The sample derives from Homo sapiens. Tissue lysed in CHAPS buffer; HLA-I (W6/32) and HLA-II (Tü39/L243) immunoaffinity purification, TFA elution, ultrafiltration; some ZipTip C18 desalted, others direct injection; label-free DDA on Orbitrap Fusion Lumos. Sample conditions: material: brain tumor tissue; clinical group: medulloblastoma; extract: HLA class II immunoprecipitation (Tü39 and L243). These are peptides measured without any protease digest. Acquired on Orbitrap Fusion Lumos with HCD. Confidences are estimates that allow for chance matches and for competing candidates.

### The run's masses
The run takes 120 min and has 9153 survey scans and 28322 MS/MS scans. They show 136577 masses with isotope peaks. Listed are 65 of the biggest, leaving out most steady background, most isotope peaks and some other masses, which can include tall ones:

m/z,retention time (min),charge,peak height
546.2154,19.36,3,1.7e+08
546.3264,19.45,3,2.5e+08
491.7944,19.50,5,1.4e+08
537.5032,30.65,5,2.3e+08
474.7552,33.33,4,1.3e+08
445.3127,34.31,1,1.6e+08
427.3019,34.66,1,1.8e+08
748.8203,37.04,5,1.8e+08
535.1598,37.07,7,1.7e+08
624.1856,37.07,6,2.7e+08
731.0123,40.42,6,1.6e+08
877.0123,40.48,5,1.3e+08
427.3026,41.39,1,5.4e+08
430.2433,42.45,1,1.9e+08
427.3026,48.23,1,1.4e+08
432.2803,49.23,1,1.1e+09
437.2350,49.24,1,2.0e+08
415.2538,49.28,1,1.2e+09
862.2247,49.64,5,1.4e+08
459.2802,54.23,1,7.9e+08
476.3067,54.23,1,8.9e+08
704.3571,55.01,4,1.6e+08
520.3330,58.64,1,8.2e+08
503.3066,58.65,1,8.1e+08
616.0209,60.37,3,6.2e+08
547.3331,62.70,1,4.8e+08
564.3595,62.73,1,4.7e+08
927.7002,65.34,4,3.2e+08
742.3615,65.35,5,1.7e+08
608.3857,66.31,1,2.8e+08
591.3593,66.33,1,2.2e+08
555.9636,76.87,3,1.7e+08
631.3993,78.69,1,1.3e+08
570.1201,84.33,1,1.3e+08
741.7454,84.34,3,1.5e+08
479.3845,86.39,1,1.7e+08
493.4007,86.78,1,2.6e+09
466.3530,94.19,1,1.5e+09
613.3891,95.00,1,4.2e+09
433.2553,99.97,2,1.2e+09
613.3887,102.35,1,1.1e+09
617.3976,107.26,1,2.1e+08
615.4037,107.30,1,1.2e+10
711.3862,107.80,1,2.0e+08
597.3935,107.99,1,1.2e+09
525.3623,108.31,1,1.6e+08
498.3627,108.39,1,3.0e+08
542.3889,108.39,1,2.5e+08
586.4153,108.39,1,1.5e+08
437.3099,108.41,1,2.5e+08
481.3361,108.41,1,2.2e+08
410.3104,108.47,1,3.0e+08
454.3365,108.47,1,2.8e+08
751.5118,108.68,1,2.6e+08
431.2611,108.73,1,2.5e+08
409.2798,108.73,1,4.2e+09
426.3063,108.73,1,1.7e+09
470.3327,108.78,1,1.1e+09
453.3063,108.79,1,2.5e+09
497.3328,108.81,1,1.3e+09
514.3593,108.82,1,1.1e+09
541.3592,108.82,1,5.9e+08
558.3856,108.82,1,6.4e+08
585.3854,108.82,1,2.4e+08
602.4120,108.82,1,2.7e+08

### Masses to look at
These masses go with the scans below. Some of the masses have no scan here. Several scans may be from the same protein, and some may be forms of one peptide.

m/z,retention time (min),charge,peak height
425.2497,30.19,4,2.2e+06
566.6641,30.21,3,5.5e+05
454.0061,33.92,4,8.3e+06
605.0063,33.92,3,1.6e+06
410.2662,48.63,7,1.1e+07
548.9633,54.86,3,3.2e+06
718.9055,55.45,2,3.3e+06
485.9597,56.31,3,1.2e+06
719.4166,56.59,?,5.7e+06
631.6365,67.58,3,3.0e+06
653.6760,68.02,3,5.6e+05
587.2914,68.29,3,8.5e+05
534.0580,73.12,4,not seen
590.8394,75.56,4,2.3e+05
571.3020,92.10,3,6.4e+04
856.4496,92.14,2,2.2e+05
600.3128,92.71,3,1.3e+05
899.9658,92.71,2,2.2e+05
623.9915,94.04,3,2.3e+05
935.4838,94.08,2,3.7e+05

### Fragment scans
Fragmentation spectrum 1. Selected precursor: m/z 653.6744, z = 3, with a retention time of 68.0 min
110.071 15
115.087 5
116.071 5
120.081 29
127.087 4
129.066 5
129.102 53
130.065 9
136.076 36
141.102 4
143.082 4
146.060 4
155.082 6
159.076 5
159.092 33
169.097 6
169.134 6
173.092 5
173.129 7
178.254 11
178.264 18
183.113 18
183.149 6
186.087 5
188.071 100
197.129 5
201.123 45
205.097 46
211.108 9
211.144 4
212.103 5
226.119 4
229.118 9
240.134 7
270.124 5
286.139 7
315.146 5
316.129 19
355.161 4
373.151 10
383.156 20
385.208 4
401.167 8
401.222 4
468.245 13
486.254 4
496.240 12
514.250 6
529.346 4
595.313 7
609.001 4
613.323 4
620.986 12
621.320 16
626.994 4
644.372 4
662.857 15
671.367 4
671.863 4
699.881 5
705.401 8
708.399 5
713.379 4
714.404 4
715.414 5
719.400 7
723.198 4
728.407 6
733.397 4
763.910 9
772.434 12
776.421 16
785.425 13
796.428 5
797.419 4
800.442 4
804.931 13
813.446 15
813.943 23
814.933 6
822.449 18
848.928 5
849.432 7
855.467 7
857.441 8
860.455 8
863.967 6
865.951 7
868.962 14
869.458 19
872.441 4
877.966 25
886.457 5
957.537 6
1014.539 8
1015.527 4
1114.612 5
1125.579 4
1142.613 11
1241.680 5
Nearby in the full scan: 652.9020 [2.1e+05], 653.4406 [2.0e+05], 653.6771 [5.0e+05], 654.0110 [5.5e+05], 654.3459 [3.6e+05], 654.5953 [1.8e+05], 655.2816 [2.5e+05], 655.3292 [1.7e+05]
Proposed sequence: EVGDIVKVTRMNINGQW, secure, 99%
Protein: Crk-like protein (CRKL, P46109)
Fragment assignments: 159.09: Imm-W | 201.12: a2 | 205.10: y1 | 211.11: b2-18 | 229.12: b2 | 286.14: b3 | 315.15: y2-18 | 316.13: y2-17 | 373.15: y3-17 | 383.16: b4-18 | 385.21: VGDI internal | 401.17: b4 | 486.25: a5 | 496.24: b5-18 | 514.25: b5 | 595.31: b6-18 | 613.32: b6 | 662.86: b12-18^2 | 671.86: b12^2 | 719.40: b13-18^2 | 728.41: b13^2 | 776.42: b14-18^2 | 785.43: b14^2 | 804.93: b15-18^2 | 813.94: b15^2 | 857.44: y15-17^2 | 865.95: y15^2 | 868.96: b16-18^2 | 869.46: b16-17^2 | 877.97: b16^2

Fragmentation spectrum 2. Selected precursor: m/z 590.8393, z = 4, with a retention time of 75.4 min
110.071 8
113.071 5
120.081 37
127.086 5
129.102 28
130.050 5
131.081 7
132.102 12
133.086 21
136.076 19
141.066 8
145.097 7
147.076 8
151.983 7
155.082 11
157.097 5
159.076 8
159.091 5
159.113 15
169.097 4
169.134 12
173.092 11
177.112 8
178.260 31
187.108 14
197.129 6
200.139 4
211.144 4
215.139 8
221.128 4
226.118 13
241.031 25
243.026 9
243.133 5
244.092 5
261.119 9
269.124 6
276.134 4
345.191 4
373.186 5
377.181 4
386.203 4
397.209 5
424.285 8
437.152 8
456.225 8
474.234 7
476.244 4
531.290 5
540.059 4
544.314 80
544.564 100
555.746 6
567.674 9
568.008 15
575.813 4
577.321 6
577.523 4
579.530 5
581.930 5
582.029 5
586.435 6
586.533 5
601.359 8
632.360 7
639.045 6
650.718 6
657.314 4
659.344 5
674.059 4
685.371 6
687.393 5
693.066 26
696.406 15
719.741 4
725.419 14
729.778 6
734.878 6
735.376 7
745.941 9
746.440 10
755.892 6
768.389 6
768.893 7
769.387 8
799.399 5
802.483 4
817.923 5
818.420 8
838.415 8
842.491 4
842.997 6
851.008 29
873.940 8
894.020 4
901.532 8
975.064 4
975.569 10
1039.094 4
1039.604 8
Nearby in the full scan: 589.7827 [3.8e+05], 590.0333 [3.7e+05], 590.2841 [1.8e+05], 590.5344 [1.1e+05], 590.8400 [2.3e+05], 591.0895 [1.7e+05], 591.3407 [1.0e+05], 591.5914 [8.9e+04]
Proposed sequence: VSPGAFTPLVKLERLYLSKNQ, secure, 99%
Protein: Decorin (DCN, P07585)
Fragment assignments: 120.08: Imm-F | 130.05: y1-17 | 136.08: Imm-Y | 147.08: y1 | 159.11: a2 | 169.10: b2-18 | 187.11: b2 | 226.12: PGA internal | 244.09: y2-17 | 261.12: y2 | 276.13: GAF internal | 373.19: PGAF internal | 377.18: GAFT internal | 474.23: PGAFT internal | 476.24: y4 | 544.31: y19^4 | 544.56: y19^4 M+1 | 567.67: y14^3 | 568.01: y14^3 M+1 | 575.81: y9^2 | 601.36: y15^3 | 632.36: y10^2 | 674.06: y17^3 | 687.39: y11-18^2 | 693.07: y18^3 | 696.41: y11^2 | 725.42: y19^3 | 735.38: y6-17 | 745.94: y12^2 | 746.44: y12^2 M+1 | 802.48: y13^2 | 842.49: y14-17^2 | 843.00: y14-17^2 M+1 | 851.01: y14^2 | 901.53: y15^2 | 975.06: y16^2 | 975.57: y16^2 M+1 | 1039.09: y18^2 | 1039.60: y18^2 M+1

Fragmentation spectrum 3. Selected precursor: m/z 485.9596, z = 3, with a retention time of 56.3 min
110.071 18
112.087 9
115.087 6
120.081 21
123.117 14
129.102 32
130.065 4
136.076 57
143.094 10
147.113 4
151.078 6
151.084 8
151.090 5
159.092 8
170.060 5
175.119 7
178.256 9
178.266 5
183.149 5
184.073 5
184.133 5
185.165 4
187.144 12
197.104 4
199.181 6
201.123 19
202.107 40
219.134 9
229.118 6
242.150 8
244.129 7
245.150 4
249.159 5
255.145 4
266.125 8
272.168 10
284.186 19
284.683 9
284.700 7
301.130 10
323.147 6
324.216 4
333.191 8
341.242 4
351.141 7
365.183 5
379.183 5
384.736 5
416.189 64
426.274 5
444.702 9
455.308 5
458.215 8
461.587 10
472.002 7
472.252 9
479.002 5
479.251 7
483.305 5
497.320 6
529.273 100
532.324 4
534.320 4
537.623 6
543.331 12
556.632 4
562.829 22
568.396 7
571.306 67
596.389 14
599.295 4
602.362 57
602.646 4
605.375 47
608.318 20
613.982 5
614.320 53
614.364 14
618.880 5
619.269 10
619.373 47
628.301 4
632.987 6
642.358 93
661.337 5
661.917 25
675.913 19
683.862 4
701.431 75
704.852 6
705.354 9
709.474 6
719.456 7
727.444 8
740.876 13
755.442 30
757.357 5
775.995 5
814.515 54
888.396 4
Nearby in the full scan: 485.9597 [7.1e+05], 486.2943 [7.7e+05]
Proposed sequence: RGSDIIIVGRGIIS, secure, 99%
Protein: Uridine 5'-monophosphate synthase (UMPS, P11172)
Fragment assignments: 112.09: Imm-R-17 | 151.08: b3^2 | 197.10: b2-17 | 201.12: y2-18 | 219.13: y2 | 229.12: DI internal | 416.19: b4 | 529.27: b5 | 534.32: b10^2 | 562.83: b11^2 | 602.36: y6 | 614.36: a6 | 619.37: b12^2 | 642.36: b6 | 675.91: b13^2 | 701.43: y7 | 727.44: a7 | 755.44: b7 | 814.52: y8

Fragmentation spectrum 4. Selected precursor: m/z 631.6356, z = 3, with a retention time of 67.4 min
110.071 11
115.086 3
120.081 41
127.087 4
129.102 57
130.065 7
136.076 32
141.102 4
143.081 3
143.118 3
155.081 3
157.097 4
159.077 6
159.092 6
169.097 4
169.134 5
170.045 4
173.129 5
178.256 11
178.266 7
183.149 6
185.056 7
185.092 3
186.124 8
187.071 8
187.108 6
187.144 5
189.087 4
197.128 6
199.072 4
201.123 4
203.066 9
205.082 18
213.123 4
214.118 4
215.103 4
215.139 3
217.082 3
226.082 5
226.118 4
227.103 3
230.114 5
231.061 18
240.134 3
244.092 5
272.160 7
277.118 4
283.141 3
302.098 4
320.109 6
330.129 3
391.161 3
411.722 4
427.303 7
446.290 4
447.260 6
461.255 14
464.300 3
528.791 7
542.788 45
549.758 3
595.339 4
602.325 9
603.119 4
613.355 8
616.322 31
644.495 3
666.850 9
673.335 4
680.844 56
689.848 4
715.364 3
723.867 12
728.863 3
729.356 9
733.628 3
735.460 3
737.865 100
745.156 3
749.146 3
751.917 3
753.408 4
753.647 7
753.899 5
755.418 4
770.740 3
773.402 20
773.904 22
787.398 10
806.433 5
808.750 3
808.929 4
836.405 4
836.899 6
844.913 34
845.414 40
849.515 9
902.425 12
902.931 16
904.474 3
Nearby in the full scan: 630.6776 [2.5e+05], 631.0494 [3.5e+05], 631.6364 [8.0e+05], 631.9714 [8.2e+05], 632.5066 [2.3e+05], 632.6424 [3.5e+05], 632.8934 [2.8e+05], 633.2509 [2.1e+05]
Proposed sequence: RSRGFAFVYFENVDDA, secure, 99%
Protein: Transformer-2 protein homolog beta (TRA2B, P62995)
Fragment assignments: 120.08: Imm-F | 136.08: Imm-Y | 186.12: NV-28 internal | 187.07: y2-18 | 187.11: VD-28 internal | 203.07: DD-28 internal | 205.08: y2 | 214.12: NV internal | 215.10: VD internal | 226.08: EN-18 internal | 231.06: DD internal | 244.09: EN internal | 277.12: FE internal | 302.10: y3-18 | 320.11: y3 | 330.13: VDD internal | 391.16: FEN internal | 411.72: b7^2 | 461.26: b8^2 | 542.79: b9^2 | 616.32: b10^2 | 680.84: b11^2 | 728.86: b12-18^2 | 729.36: b12-17^2 | 737.87: b12^2 | 787.40: b13^2 | 836.41: b14-17^2 | 836.90: b14-17^2 M+1 | 844.91: b14^2 | 845.41: b14^2 M+1 | 902.43: b15^2 | 902.93: b15^2 M+1 | 904.47: b8-17

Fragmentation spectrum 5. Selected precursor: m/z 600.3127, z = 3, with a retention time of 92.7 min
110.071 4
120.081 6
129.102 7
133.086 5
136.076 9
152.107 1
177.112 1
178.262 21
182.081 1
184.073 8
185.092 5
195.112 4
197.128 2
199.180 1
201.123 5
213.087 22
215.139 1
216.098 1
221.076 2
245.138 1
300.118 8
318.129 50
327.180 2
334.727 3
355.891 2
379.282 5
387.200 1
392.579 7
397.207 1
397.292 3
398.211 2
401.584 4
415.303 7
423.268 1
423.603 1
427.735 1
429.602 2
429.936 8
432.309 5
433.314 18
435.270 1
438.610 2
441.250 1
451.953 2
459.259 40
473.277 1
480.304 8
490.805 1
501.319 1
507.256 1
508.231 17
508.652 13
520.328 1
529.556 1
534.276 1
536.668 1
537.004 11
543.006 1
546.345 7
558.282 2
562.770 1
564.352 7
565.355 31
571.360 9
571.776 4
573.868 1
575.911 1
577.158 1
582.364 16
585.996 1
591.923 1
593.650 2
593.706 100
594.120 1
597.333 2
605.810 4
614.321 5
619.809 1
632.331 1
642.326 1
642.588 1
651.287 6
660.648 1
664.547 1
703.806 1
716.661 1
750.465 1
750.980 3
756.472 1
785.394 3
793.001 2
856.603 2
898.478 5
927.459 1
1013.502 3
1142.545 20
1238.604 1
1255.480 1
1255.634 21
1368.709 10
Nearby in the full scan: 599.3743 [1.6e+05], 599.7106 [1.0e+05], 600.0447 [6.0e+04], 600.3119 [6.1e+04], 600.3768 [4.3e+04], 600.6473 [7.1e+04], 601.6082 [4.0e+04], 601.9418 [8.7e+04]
Proposed sequence: TNGVIHYIDELLIPDS, secure, 99%
Protein: Transforming growth factor-beta-induced protein ig-h3 (TGFBI, Q15582)
Fragment assignments: 110.07: Imm-H | 136.08: Imm-Y | 216.10: b2 | 221.08: y2 | 300.12: y3-18 | 318.13: y3 | 507.26: b9^2 | 562.77: b10-18^2 | 571.78: b10^2 | 619.81: b11-17^2 | 785.39: b7 | 898.48: b8 | 1013.50: b9 | 1142.55: b10 | 1238.60: b11-17 | 1255.63: b11 | 1368.71: b12

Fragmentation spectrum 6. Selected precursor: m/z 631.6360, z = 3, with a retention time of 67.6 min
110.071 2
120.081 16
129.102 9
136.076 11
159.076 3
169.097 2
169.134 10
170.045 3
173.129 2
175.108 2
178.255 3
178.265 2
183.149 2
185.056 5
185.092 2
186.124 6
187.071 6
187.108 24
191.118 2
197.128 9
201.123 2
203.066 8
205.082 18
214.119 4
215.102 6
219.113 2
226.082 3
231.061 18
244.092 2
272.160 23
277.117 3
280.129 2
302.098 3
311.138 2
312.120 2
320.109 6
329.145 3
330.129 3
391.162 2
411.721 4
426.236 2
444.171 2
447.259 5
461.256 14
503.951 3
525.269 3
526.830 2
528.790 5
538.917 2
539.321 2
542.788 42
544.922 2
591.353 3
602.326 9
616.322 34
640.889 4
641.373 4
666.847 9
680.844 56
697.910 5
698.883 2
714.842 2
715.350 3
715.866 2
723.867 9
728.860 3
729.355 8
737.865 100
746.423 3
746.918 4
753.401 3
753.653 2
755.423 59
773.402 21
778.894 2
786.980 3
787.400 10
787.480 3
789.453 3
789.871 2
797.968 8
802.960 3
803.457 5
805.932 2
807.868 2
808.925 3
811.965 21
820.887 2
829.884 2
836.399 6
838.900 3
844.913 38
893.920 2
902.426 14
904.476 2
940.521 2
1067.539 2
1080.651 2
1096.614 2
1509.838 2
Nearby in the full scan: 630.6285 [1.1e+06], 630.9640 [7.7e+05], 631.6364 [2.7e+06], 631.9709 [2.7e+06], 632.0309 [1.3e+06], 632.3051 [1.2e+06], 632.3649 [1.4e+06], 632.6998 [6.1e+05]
Same precursor as scan 4 and at about the same time. Shared peaks include scan 4's b10^2, b11^2, b12^2, b13^2, b14^2, b15^2, y2 and y3.
Proposed sequence: RSRGFAFVYFENVDDA, secure, 99%
Protein: Transformer-2 protein homolog beta (TRA2B, P62995)
Fragment assignments: 120.08: Imm-F | 136.08: Imm-Y | 186.12: NV-28 internal | 187.07: y2-18 | 187.11: VD-28 internal | 191.12: FA-28 internal | 203.07: DD-28 internal | 205.08: y2 | 214.12: NV internal | 215.10: VD internal | 219.11: FA internal | 226.08: EN-18 internal | 231.06: DD internal | 244.09: EN internal | 277.12: FE internal | 302.10: y3-18 | 311.14: YF internal | 320.11: y3 | 329.15: NVD internal | 330.13: VDD internal | 391.16: FEN internal | 411.72: b7^2 | 444.17: NVDD internal | 461.26: b8^2 | 542.79: b9^2 | 616.32: b10^2 | 680.84: b11^2 | 728.86: b12-18^2 | 729.36: b12-17^2 | 737.87: b12^2 | 787.40: b13^2 | 836.40: b14-17^2 | 844.91: b14^2 | 893.92: b15-17^2 | 902.43: b15^2 | 904.48: b8-17 | 1067.54: b9-17

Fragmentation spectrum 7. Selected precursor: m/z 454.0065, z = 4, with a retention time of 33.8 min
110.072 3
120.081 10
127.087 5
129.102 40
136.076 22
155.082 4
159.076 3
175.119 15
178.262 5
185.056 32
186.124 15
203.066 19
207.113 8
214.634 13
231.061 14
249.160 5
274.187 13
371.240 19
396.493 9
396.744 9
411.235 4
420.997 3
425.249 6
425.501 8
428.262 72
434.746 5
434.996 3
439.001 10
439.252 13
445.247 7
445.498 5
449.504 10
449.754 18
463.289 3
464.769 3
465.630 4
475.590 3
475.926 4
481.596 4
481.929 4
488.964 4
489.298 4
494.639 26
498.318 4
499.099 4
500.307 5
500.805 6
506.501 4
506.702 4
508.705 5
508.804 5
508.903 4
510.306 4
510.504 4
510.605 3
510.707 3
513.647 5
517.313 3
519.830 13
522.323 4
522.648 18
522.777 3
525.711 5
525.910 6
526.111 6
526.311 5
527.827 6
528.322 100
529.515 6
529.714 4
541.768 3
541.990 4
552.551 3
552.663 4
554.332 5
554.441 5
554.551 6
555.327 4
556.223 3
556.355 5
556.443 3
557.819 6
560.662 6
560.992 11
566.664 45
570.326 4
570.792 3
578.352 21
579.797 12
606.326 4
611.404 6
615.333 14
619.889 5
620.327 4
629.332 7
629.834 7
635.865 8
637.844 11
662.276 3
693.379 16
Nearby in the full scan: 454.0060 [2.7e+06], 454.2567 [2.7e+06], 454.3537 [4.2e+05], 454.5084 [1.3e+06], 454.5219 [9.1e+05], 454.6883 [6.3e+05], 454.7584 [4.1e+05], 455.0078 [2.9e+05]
Proposed sequence: DDTSRSIIRNVKGPVR, secure, 99%
Protein: Small ribosomal subunit protein eS28 (RPS28, P62857)
Fragment assignments: 127.09: GP-28 internal | 155.08: GP internal | 175.12: y1 | 186.12: y3^2 | 203.07: a2 | 214.63: y4^2 | 231.06: b2 | 274.19: y2 | 371.24: y3 | 396.49: y14^4 | 396.74: y14^4 M+1 | 411.24: y4-17 | 425.25: y15^4 | 425.50: y15^4 M+1 | 428.26: y4 | 449.50: precursor-18^4 | 449.75: precursor-17^4 | 463.29: y8^2 | 465.63: y12^3 | 481.60: b13^3 | 481.93: b13^3 M+1 | 494.64: y13^3 | 498.32: RNVK internal | 519.83: y9^2 | 522.78: b9^2 | 528.32: y14^3 | 556.36: y5 | 566.66: y15^3 | 570.79: b10-18^2 | 579.80: b10^2 | 619.89: y11^2 | 620.33: b11-18^2 | 629.33: b11^2 | 629.83: b11^2 M+1 | 662.28: b6 | 693.38: b12^2

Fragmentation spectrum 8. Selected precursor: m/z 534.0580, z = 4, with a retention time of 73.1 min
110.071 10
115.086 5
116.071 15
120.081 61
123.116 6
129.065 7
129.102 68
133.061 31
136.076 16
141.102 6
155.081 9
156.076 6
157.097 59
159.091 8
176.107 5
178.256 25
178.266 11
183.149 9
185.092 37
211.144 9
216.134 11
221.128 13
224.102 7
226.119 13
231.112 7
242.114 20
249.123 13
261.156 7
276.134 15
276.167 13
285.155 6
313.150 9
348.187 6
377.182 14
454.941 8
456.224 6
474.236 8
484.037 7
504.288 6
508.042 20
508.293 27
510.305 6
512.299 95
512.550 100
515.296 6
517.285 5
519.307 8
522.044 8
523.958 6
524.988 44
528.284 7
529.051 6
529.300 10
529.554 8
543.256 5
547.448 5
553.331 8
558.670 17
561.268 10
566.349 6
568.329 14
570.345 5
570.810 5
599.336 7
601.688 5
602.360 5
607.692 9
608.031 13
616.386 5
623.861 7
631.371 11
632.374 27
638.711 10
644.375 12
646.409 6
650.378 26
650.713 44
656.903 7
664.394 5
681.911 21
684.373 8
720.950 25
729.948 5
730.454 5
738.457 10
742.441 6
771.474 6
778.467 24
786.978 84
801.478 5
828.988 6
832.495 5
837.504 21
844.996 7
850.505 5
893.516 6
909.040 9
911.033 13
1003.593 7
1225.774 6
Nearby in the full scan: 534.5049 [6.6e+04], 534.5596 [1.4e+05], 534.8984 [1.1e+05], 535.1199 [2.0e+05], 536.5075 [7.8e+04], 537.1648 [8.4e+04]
Proposed sequence: SPGAFTPLVKLERLYLSKN, secure, 99%
Protein: Decorin (DCN, P07585)
Fragment assignments: 120.08: Imm-F | 129.07: GA internal | 133.06: y1 | 136.08: Imm-Y | 155.08: PG internal | 157.10: a2 | 183.15: PL-28 internal | 185.09: b2 | 211.14: PL internal | 216.13: SK internal | 221.13: FT-28 internal | 224.10: b3-18 | 226.12: PGA internal | 231.11: FT-18 internal | 242.11: b3 | 249.12: FT internal | 261.16: y2 | 276.13: GAF internal | 285.16: a4 | 313.15: b4 | 348.19: y3 | 377.18: GAFT internal | 454.94: y11^3 | 474.24: PGAFT internal | 512.30: y18^4 | 512.55: y18^4 M+1 | 524.99: y13^3 | 529.55: precursor-18^4 | 543.26: b6-18 | 558.67: y14^3 | 561.27: b6 | 568.33: y9^2 | 607.69: y15^3 | 608.03: y15^3 M+1 | 623.86: y10-17^2 | 631.37: y16^3 | 632.37: y10^2 | 650.38: y17^3 | 650.71: y17^3 M+1 | 681.91: y11^2 | 738.46: y12^2 | 778.47: y13-17^2 | 786.98: y13^2 | 828.99: y14-17^2 | 837.50: y14^2 | 893.52: y7 | 911.03: y15^2

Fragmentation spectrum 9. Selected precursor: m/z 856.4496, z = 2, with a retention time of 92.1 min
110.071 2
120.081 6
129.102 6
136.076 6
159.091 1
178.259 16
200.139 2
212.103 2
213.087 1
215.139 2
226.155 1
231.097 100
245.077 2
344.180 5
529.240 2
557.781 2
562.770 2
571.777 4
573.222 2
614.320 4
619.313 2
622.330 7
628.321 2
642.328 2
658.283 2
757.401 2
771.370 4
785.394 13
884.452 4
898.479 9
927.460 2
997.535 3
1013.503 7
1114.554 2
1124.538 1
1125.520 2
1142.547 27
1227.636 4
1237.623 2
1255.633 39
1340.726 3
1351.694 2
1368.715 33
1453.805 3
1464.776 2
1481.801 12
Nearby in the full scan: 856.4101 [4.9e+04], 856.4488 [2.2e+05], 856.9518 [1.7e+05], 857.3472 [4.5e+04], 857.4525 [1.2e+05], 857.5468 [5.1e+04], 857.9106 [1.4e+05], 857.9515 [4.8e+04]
Relative to scan 5, this peptide measures about 87.03 Da lighter. Shared peaks include scan 5's b7, b8, b9, b10, b10^2, b11 and b12. Shifted by that mass: that scan's y3 to 231.10 (y2 here).
Proposed sequence: TNGVIHYIDELLIPD, secure, 99%
Protein: Transforming growth factor-beta-induced protein ig-h3 (TGFBI, Q15582)
Fragment assignments: 110.07: Imm-H | 136.08: Imm-Y | 213.09: y2-18 | 231.10: y2 | 245.08: DE internal | 344.18: y3 | 529.24: HYID internal | 562.77: b10-18^2 | 571.78: b10^2 | 614.32: y10^2 | 619.31: b11-18^2 | 622.33: b6 | 628.32: b11^2 | 757.40: a7 | 785.39: b7 | 898.48: b8 | 1013.50: b9 | 1114.55: a10 | 1124.54: b10-18 | 1125.52: b10-17 | 1142.55: b10 | 1227.64: y10 | 1237.62: b11-18 | 1255.63: b11 | 1340.73: a12 | 1351.69: b12-17 | 1368.72: b12 | 1453.81: a13 | 1464.78: b13-17 | 1481.80: b13

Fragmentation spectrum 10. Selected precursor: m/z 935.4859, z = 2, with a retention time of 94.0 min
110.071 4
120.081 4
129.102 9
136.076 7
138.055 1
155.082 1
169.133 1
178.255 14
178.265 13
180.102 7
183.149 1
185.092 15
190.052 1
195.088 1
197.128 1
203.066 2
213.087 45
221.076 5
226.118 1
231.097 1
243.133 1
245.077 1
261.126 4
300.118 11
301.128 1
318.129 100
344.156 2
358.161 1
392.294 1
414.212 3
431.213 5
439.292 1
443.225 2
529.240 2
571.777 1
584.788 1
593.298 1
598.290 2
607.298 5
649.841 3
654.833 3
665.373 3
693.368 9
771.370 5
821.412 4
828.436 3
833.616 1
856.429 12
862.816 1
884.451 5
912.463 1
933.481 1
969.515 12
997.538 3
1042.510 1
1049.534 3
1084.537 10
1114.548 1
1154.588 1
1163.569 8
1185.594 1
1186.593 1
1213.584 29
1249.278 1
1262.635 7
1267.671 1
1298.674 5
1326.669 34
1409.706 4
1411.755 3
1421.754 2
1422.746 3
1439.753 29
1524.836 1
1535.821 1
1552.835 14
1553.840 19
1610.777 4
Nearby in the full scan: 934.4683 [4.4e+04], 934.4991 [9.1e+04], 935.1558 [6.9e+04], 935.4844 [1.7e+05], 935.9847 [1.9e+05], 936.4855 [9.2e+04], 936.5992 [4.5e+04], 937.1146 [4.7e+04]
Compared with scan 5, this peptide measures about 71.04 Da heavier. The peaks in common include that scan's y2 and y3. Shifted by that mass, divided by the ion's charge: that scan's b7 to 856.43 (b8 here), b8 to 969.52 (b9 here), b9 to 1084.54 (b10 here), b10 to 1213.58 (b11 here), b10^2 to 607.30 (b11^2 here).
Proposed sequence: ATNGVIHYIDELLIPDS, secure, 99%
Protein: Transforming growth factor-beta-induced protein ig-h3 (TGFBI, Q15582)
Fragment assignments: 110.07: Imm-H | 136.08: Imm-Y | 155.08: b2-18 | 185.09: PD-28 internal | 203.07: y2-18 | 213.09: PD internal | 221.08: y2 | 243.13: EL internal | 245.08: DE internal | 300.12: y3-18 | 301.13: HY internal | 318.13: y3 | 344.16: b4 | 358.16: IDE internal | 414.21: IHY internal | 431.21: y4 | 443.23: b5 | 529.24: HYID internal | 598.29: b11-18^2 | 607.30: b11^2 | 654.83: b12-18^2 | 665.37: a7 | 693.37: b7 | 828.44: a8 | 856.43: b8 | 969.52: b9 | 1084.54: b10 | 1185.59: a11 | 1186.59: a11 M+1 | 1213.58: b11 | 1298.67: a12 | 1326.67: b12 | 1411.76: a13 | 1421.75: b13-18 | 1422.75: b13-18 M+1 | 1439.75: b13 | 1524.84: a14 | 1535.82: b14-17 | 1552.84: b14 | 1553.84: b14 M+1

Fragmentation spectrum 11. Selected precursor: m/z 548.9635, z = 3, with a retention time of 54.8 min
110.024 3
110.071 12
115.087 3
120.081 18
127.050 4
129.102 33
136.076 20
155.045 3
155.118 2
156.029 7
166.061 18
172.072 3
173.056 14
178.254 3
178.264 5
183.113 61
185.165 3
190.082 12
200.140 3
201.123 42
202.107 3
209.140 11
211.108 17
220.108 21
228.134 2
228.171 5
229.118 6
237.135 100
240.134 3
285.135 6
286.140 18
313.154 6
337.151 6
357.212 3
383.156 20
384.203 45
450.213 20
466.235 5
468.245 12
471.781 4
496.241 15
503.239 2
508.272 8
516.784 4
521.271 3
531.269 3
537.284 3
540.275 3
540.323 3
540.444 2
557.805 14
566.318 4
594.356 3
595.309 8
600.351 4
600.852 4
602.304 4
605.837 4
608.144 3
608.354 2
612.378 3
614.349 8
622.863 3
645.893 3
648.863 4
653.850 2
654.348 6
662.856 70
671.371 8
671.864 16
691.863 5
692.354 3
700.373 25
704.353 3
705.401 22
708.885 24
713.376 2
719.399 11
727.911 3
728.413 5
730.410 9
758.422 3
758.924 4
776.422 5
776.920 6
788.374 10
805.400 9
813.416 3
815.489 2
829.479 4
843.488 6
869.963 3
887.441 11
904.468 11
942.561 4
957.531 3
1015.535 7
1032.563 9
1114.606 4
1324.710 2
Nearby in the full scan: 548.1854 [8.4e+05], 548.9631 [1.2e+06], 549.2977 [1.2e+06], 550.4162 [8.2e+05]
Against scan 1, the neutral mass is about 314.13 Da lighter. Shared peaks include that scan's b2, b3, b12^2 and b13^2. Moved by the same mass, divided by the ion's charge: that scan's y15^2 to 708.89 (y13^2 here).
Proposed sequence: EVGDIVKVTRMNING, secure, 99%
Protein: Crk-like protein (CRKL, P46109)
Fragment assignments: 172.07: y2-18 | 173.06: y2-17 | 190.08: y2 | 200.14: NI-28 internal | 201.12: a2 | 211.11: b2-18 | 228.13: NI internal | 228.17: VK internal | 229.12: b2 | 286.14: b3 | 383.16: b4-18 | 496.24: b5-18 | 503.24: TRMN internal | 508.27: y9-17^2 | 516.78: y9^2 | 557.81: y10-17^2 | 566.32: y10^2 | 595.31: b6-18 | 605.84: b11-18^2 | 614.35: y11-17^2 | 622.86: y11^2 | 662.86: b12-18^2 | 671.37: y12-18^2 | 671.86: b12^2 | 700.37: y13-17^2 | 704.35: y6 | 708.89: y13^2 | 719.40: b13-18^2 | 728.41: b13^2 | 758.42: y14^2 | 758.92: y14^2 M+1 | 776.42: b14-18^2 | 776.92: b14-17^2 | 788.37: y7-17 | 805.40: y7 | 887.44: y8-17 | 904.47: y8 | 1015.54: y9-17 | 1032.56: y9 | 1114.61: y10-17 | 1324.71: b12-18

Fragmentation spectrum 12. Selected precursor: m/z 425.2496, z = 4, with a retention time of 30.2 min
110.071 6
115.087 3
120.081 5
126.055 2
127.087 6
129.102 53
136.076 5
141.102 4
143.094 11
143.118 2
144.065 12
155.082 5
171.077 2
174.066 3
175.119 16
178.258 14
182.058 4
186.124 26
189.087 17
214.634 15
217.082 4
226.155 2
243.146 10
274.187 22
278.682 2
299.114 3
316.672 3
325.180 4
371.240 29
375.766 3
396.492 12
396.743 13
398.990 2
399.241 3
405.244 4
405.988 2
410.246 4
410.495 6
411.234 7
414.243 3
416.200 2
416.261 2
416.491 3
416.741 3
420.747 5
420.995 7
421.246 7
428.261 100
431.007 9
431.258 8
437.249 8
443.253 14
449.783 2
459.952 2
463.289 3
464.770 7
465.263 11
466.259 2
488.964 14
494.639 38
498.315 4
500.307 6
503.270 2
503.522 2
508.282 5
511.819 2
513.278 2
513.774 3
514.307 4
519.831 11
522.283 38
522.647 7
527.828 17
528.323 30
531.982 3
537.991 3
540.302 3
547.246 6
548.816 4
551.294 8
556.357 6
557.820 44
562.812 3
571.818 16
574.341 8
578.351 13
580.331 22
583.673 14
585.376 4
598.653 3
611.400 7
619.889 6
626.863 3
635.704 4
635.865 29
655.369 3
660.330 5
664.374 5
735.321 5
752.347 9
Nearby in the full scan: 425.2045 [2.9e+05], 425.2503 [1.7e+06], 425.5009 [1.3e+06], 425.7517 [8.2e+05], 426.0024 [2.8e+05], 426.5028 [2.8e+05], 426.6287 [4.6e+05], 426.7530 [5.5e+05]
Relative to scan 7, the neutral mass is about 115.03 Da lighter. Recurring here: scan 7's y4^2, y5, y8^2, y9^2, y11^2, y13^3, y14^3 and y14^4. Shifted by that mass, divided by the ion's charge: that scan's b6 to 547.25 (b5 here), b9^2 to 465.26 (b8^2 here), b10^2 to 522.28 (b9^2 here), b11^2 to 571.82 (b10^2 here), b12^2 to 635.87 (b11^2 here).
Proposed sequence: DTSRSIIRNVKGPVR, secure, 99%
Protein: Small ribosomal subunit protein eS28 (RPS28, P62857)
Fragment assignments: 127.09: GP-28 internal | 155.08: GP internal | 175.12: y1 | 186.12: y3^2 | 189.09: a2 | 214.63: y4^2 | 217.08: b2 | 274.19: y2 | 278.68: y5^2 | 371.24: y3 | 396.49: y14^4 | 396.74: y14^4 M+1 | 411.23: y4-17 | 420.75: precursor-18^4 | 421.00: precursor-17^4 | 421.25: precursor-17^4 M+1 | 428.26: y4 | 443.25: b12^3 | 463.29: y8^2 | 465.26: b8^2 | 494.64: y13^3 | 498.32: RNVK internal | 513.28: b9-18^2 | 513.77: b9-17^2 | 519.83: y9^2 | 522.28: b9^2 | 528.32: y14^3 | 547.25: b5 | 556.36: y5 | 562.81: b10-18^2 | 571.82: b10^2 | 619.89: y11^2 | 626.86: b11-18^2 | 635.87: b11^2 | 655.37: b12-18^2 | 660.33: b6 | 664.37: b12^2

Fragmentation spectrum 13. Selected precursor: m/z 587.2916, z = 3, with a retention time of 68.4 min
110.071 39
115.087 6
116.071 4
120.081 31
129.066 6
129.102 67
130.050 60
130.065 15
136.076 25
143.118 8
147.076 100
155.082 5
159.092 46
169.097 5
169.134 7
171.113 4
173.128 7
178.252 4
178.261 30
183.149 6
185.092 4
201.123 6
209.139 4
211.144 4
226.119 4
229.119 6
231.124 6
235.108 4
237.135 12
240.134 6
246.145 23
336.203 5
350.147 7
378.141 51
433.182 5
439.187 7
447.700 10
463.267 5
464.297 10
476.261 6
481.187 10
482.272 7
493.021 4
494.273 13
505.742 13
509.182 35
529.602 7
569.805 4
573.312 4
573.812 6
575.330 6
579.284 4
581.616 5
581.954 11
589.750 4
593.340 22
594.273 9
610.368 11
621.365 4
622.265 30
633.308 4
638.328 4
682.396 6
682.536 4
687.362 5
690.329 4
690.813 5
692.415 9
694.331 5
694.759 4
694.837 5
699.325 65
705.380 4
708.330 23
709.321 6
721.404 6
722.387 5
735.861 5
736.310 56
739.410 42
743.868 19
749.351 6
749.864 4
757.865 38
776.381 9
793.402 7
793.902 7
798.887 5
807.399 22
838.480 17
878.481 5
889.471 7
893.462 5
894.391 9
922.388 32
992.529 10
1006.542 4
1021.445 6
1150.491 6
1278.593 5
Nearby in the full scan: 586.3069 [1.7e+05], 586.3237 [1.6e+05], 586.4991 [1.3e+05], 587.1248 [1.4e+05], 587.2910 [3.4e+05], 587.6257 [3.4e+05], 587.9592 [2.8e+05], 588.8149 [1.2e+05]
Proposed sequence: (-17.03)-QEHMINWVEKHVVQ, secure, 99%
Protein: ATP synthase peripheral stalk subunit b, mitochondrial (ATP5PB, P24539)
Fragment assignments: 110.07: Imm-H | 129.07: y1-18 | 130.05: y1-17 | 147.08: y1 | 159.09: Imm-W | 209.14: HV-28 internal | 229.12: y2-17 | 237.14: HV internal | 246.15: y2 | 336.20: HVV internal | 350.15: a3 | 378.14: b3 | 464.30: KHVV internal | 481.19: a4 | 482.27: y4 | 494.27: VEKH internal | 509.18: b4 | 569.81: y9^2 | 581.62: precursor-17^3 | 593.34: y5-17 | 594.27: a5 | 610.37: y5 | 622.27: b5 | 699.33: b11-18^2 | 708.33: b11^2 | 721.40: y6-18 | 722.39: y6-17 | 736.31: b6 | 739.41: y6 | 749.35: b12-17^2 | 757.87: b12^2 | 798.89: b13-17^2 | 807.40: b13^2 | 838.48: y7 | 894.39: a7 | 922.39: b7 | 1006.54: y8-18 | 1150.49: b9 | 1278.59: b10

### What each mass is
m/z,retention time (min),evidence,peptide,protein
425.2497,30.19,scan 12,DTSRSIIRNVKGPVR,RPS28
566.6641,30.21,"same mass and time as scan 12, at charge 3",DTSRSIIRNVKGPVR,RPS28
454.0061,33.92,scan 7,DDTSRSIIRNVKGPVR,RPS28
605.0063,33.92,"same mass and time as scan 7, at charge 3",DDTSRSIIRNVKGPVR,RPS28
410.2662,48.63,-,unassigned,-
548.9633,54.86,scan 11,EVGDIVKVTRMNING,CRKL
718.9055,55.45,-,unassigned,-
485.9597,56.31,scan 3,RGSDIIIVGRGIIS,UMPS
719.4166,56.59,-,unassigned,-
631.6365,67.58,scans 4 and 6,RSRGFAFVYFENVDDA,TRA2B
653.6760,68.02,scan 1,EVGDIVKVTRMNINGQW,CRKL
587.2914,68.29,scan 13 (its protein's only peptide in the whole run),(-17.03)-QEHMINWVEKHVVQ,ATP5PB (rests on one peptide)
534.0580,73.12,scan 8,SPGAFTPLVKLERLYLSKN,DCN
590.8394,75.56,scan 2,VSPGAFTPLVKLERLYLSKNQ,DCN
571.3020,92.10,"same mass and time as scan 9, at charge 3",TNGVIHYIDELLIPD,TGFBI
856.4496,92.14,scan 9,TNGVIHYIDELLIPD,TGFBI
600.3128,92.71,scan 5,TNGVIHYIDELLIPDS,TGFBI
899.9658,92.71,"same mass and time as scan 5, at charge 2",TNGVIHYIDELLIPDS,TGFBI
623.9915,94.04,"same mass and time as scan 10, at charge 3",ATNGVIHYIDELLIPDS,TGFBI
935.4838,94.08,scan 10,ATNGVIHYIDELLIPDS,TGFBI

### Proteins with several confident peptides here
- Scans 1 and 11: 2 peptides of Crk-like protein (CRKL, P46109). These scans cover residues 259-275 of its 303 residues.
- Scans 2 and 8: 2 peptides of Decorin (DCN, P07585). These scans cover residues 120-140 of its 359 residues.
- Scans 5, 9 and 10: 3 peptides of Transforming growth factor-beta-induced protein ig-h3 (TGFBI, Q15582). These scans cover residues 359-375 of its 683 residues.
- Scans 7 and 12: 2 peptides of Small ribosomal subunit protein eS28 (RPS28, P62857). These scans cover residues 36-51 of its 69 residues.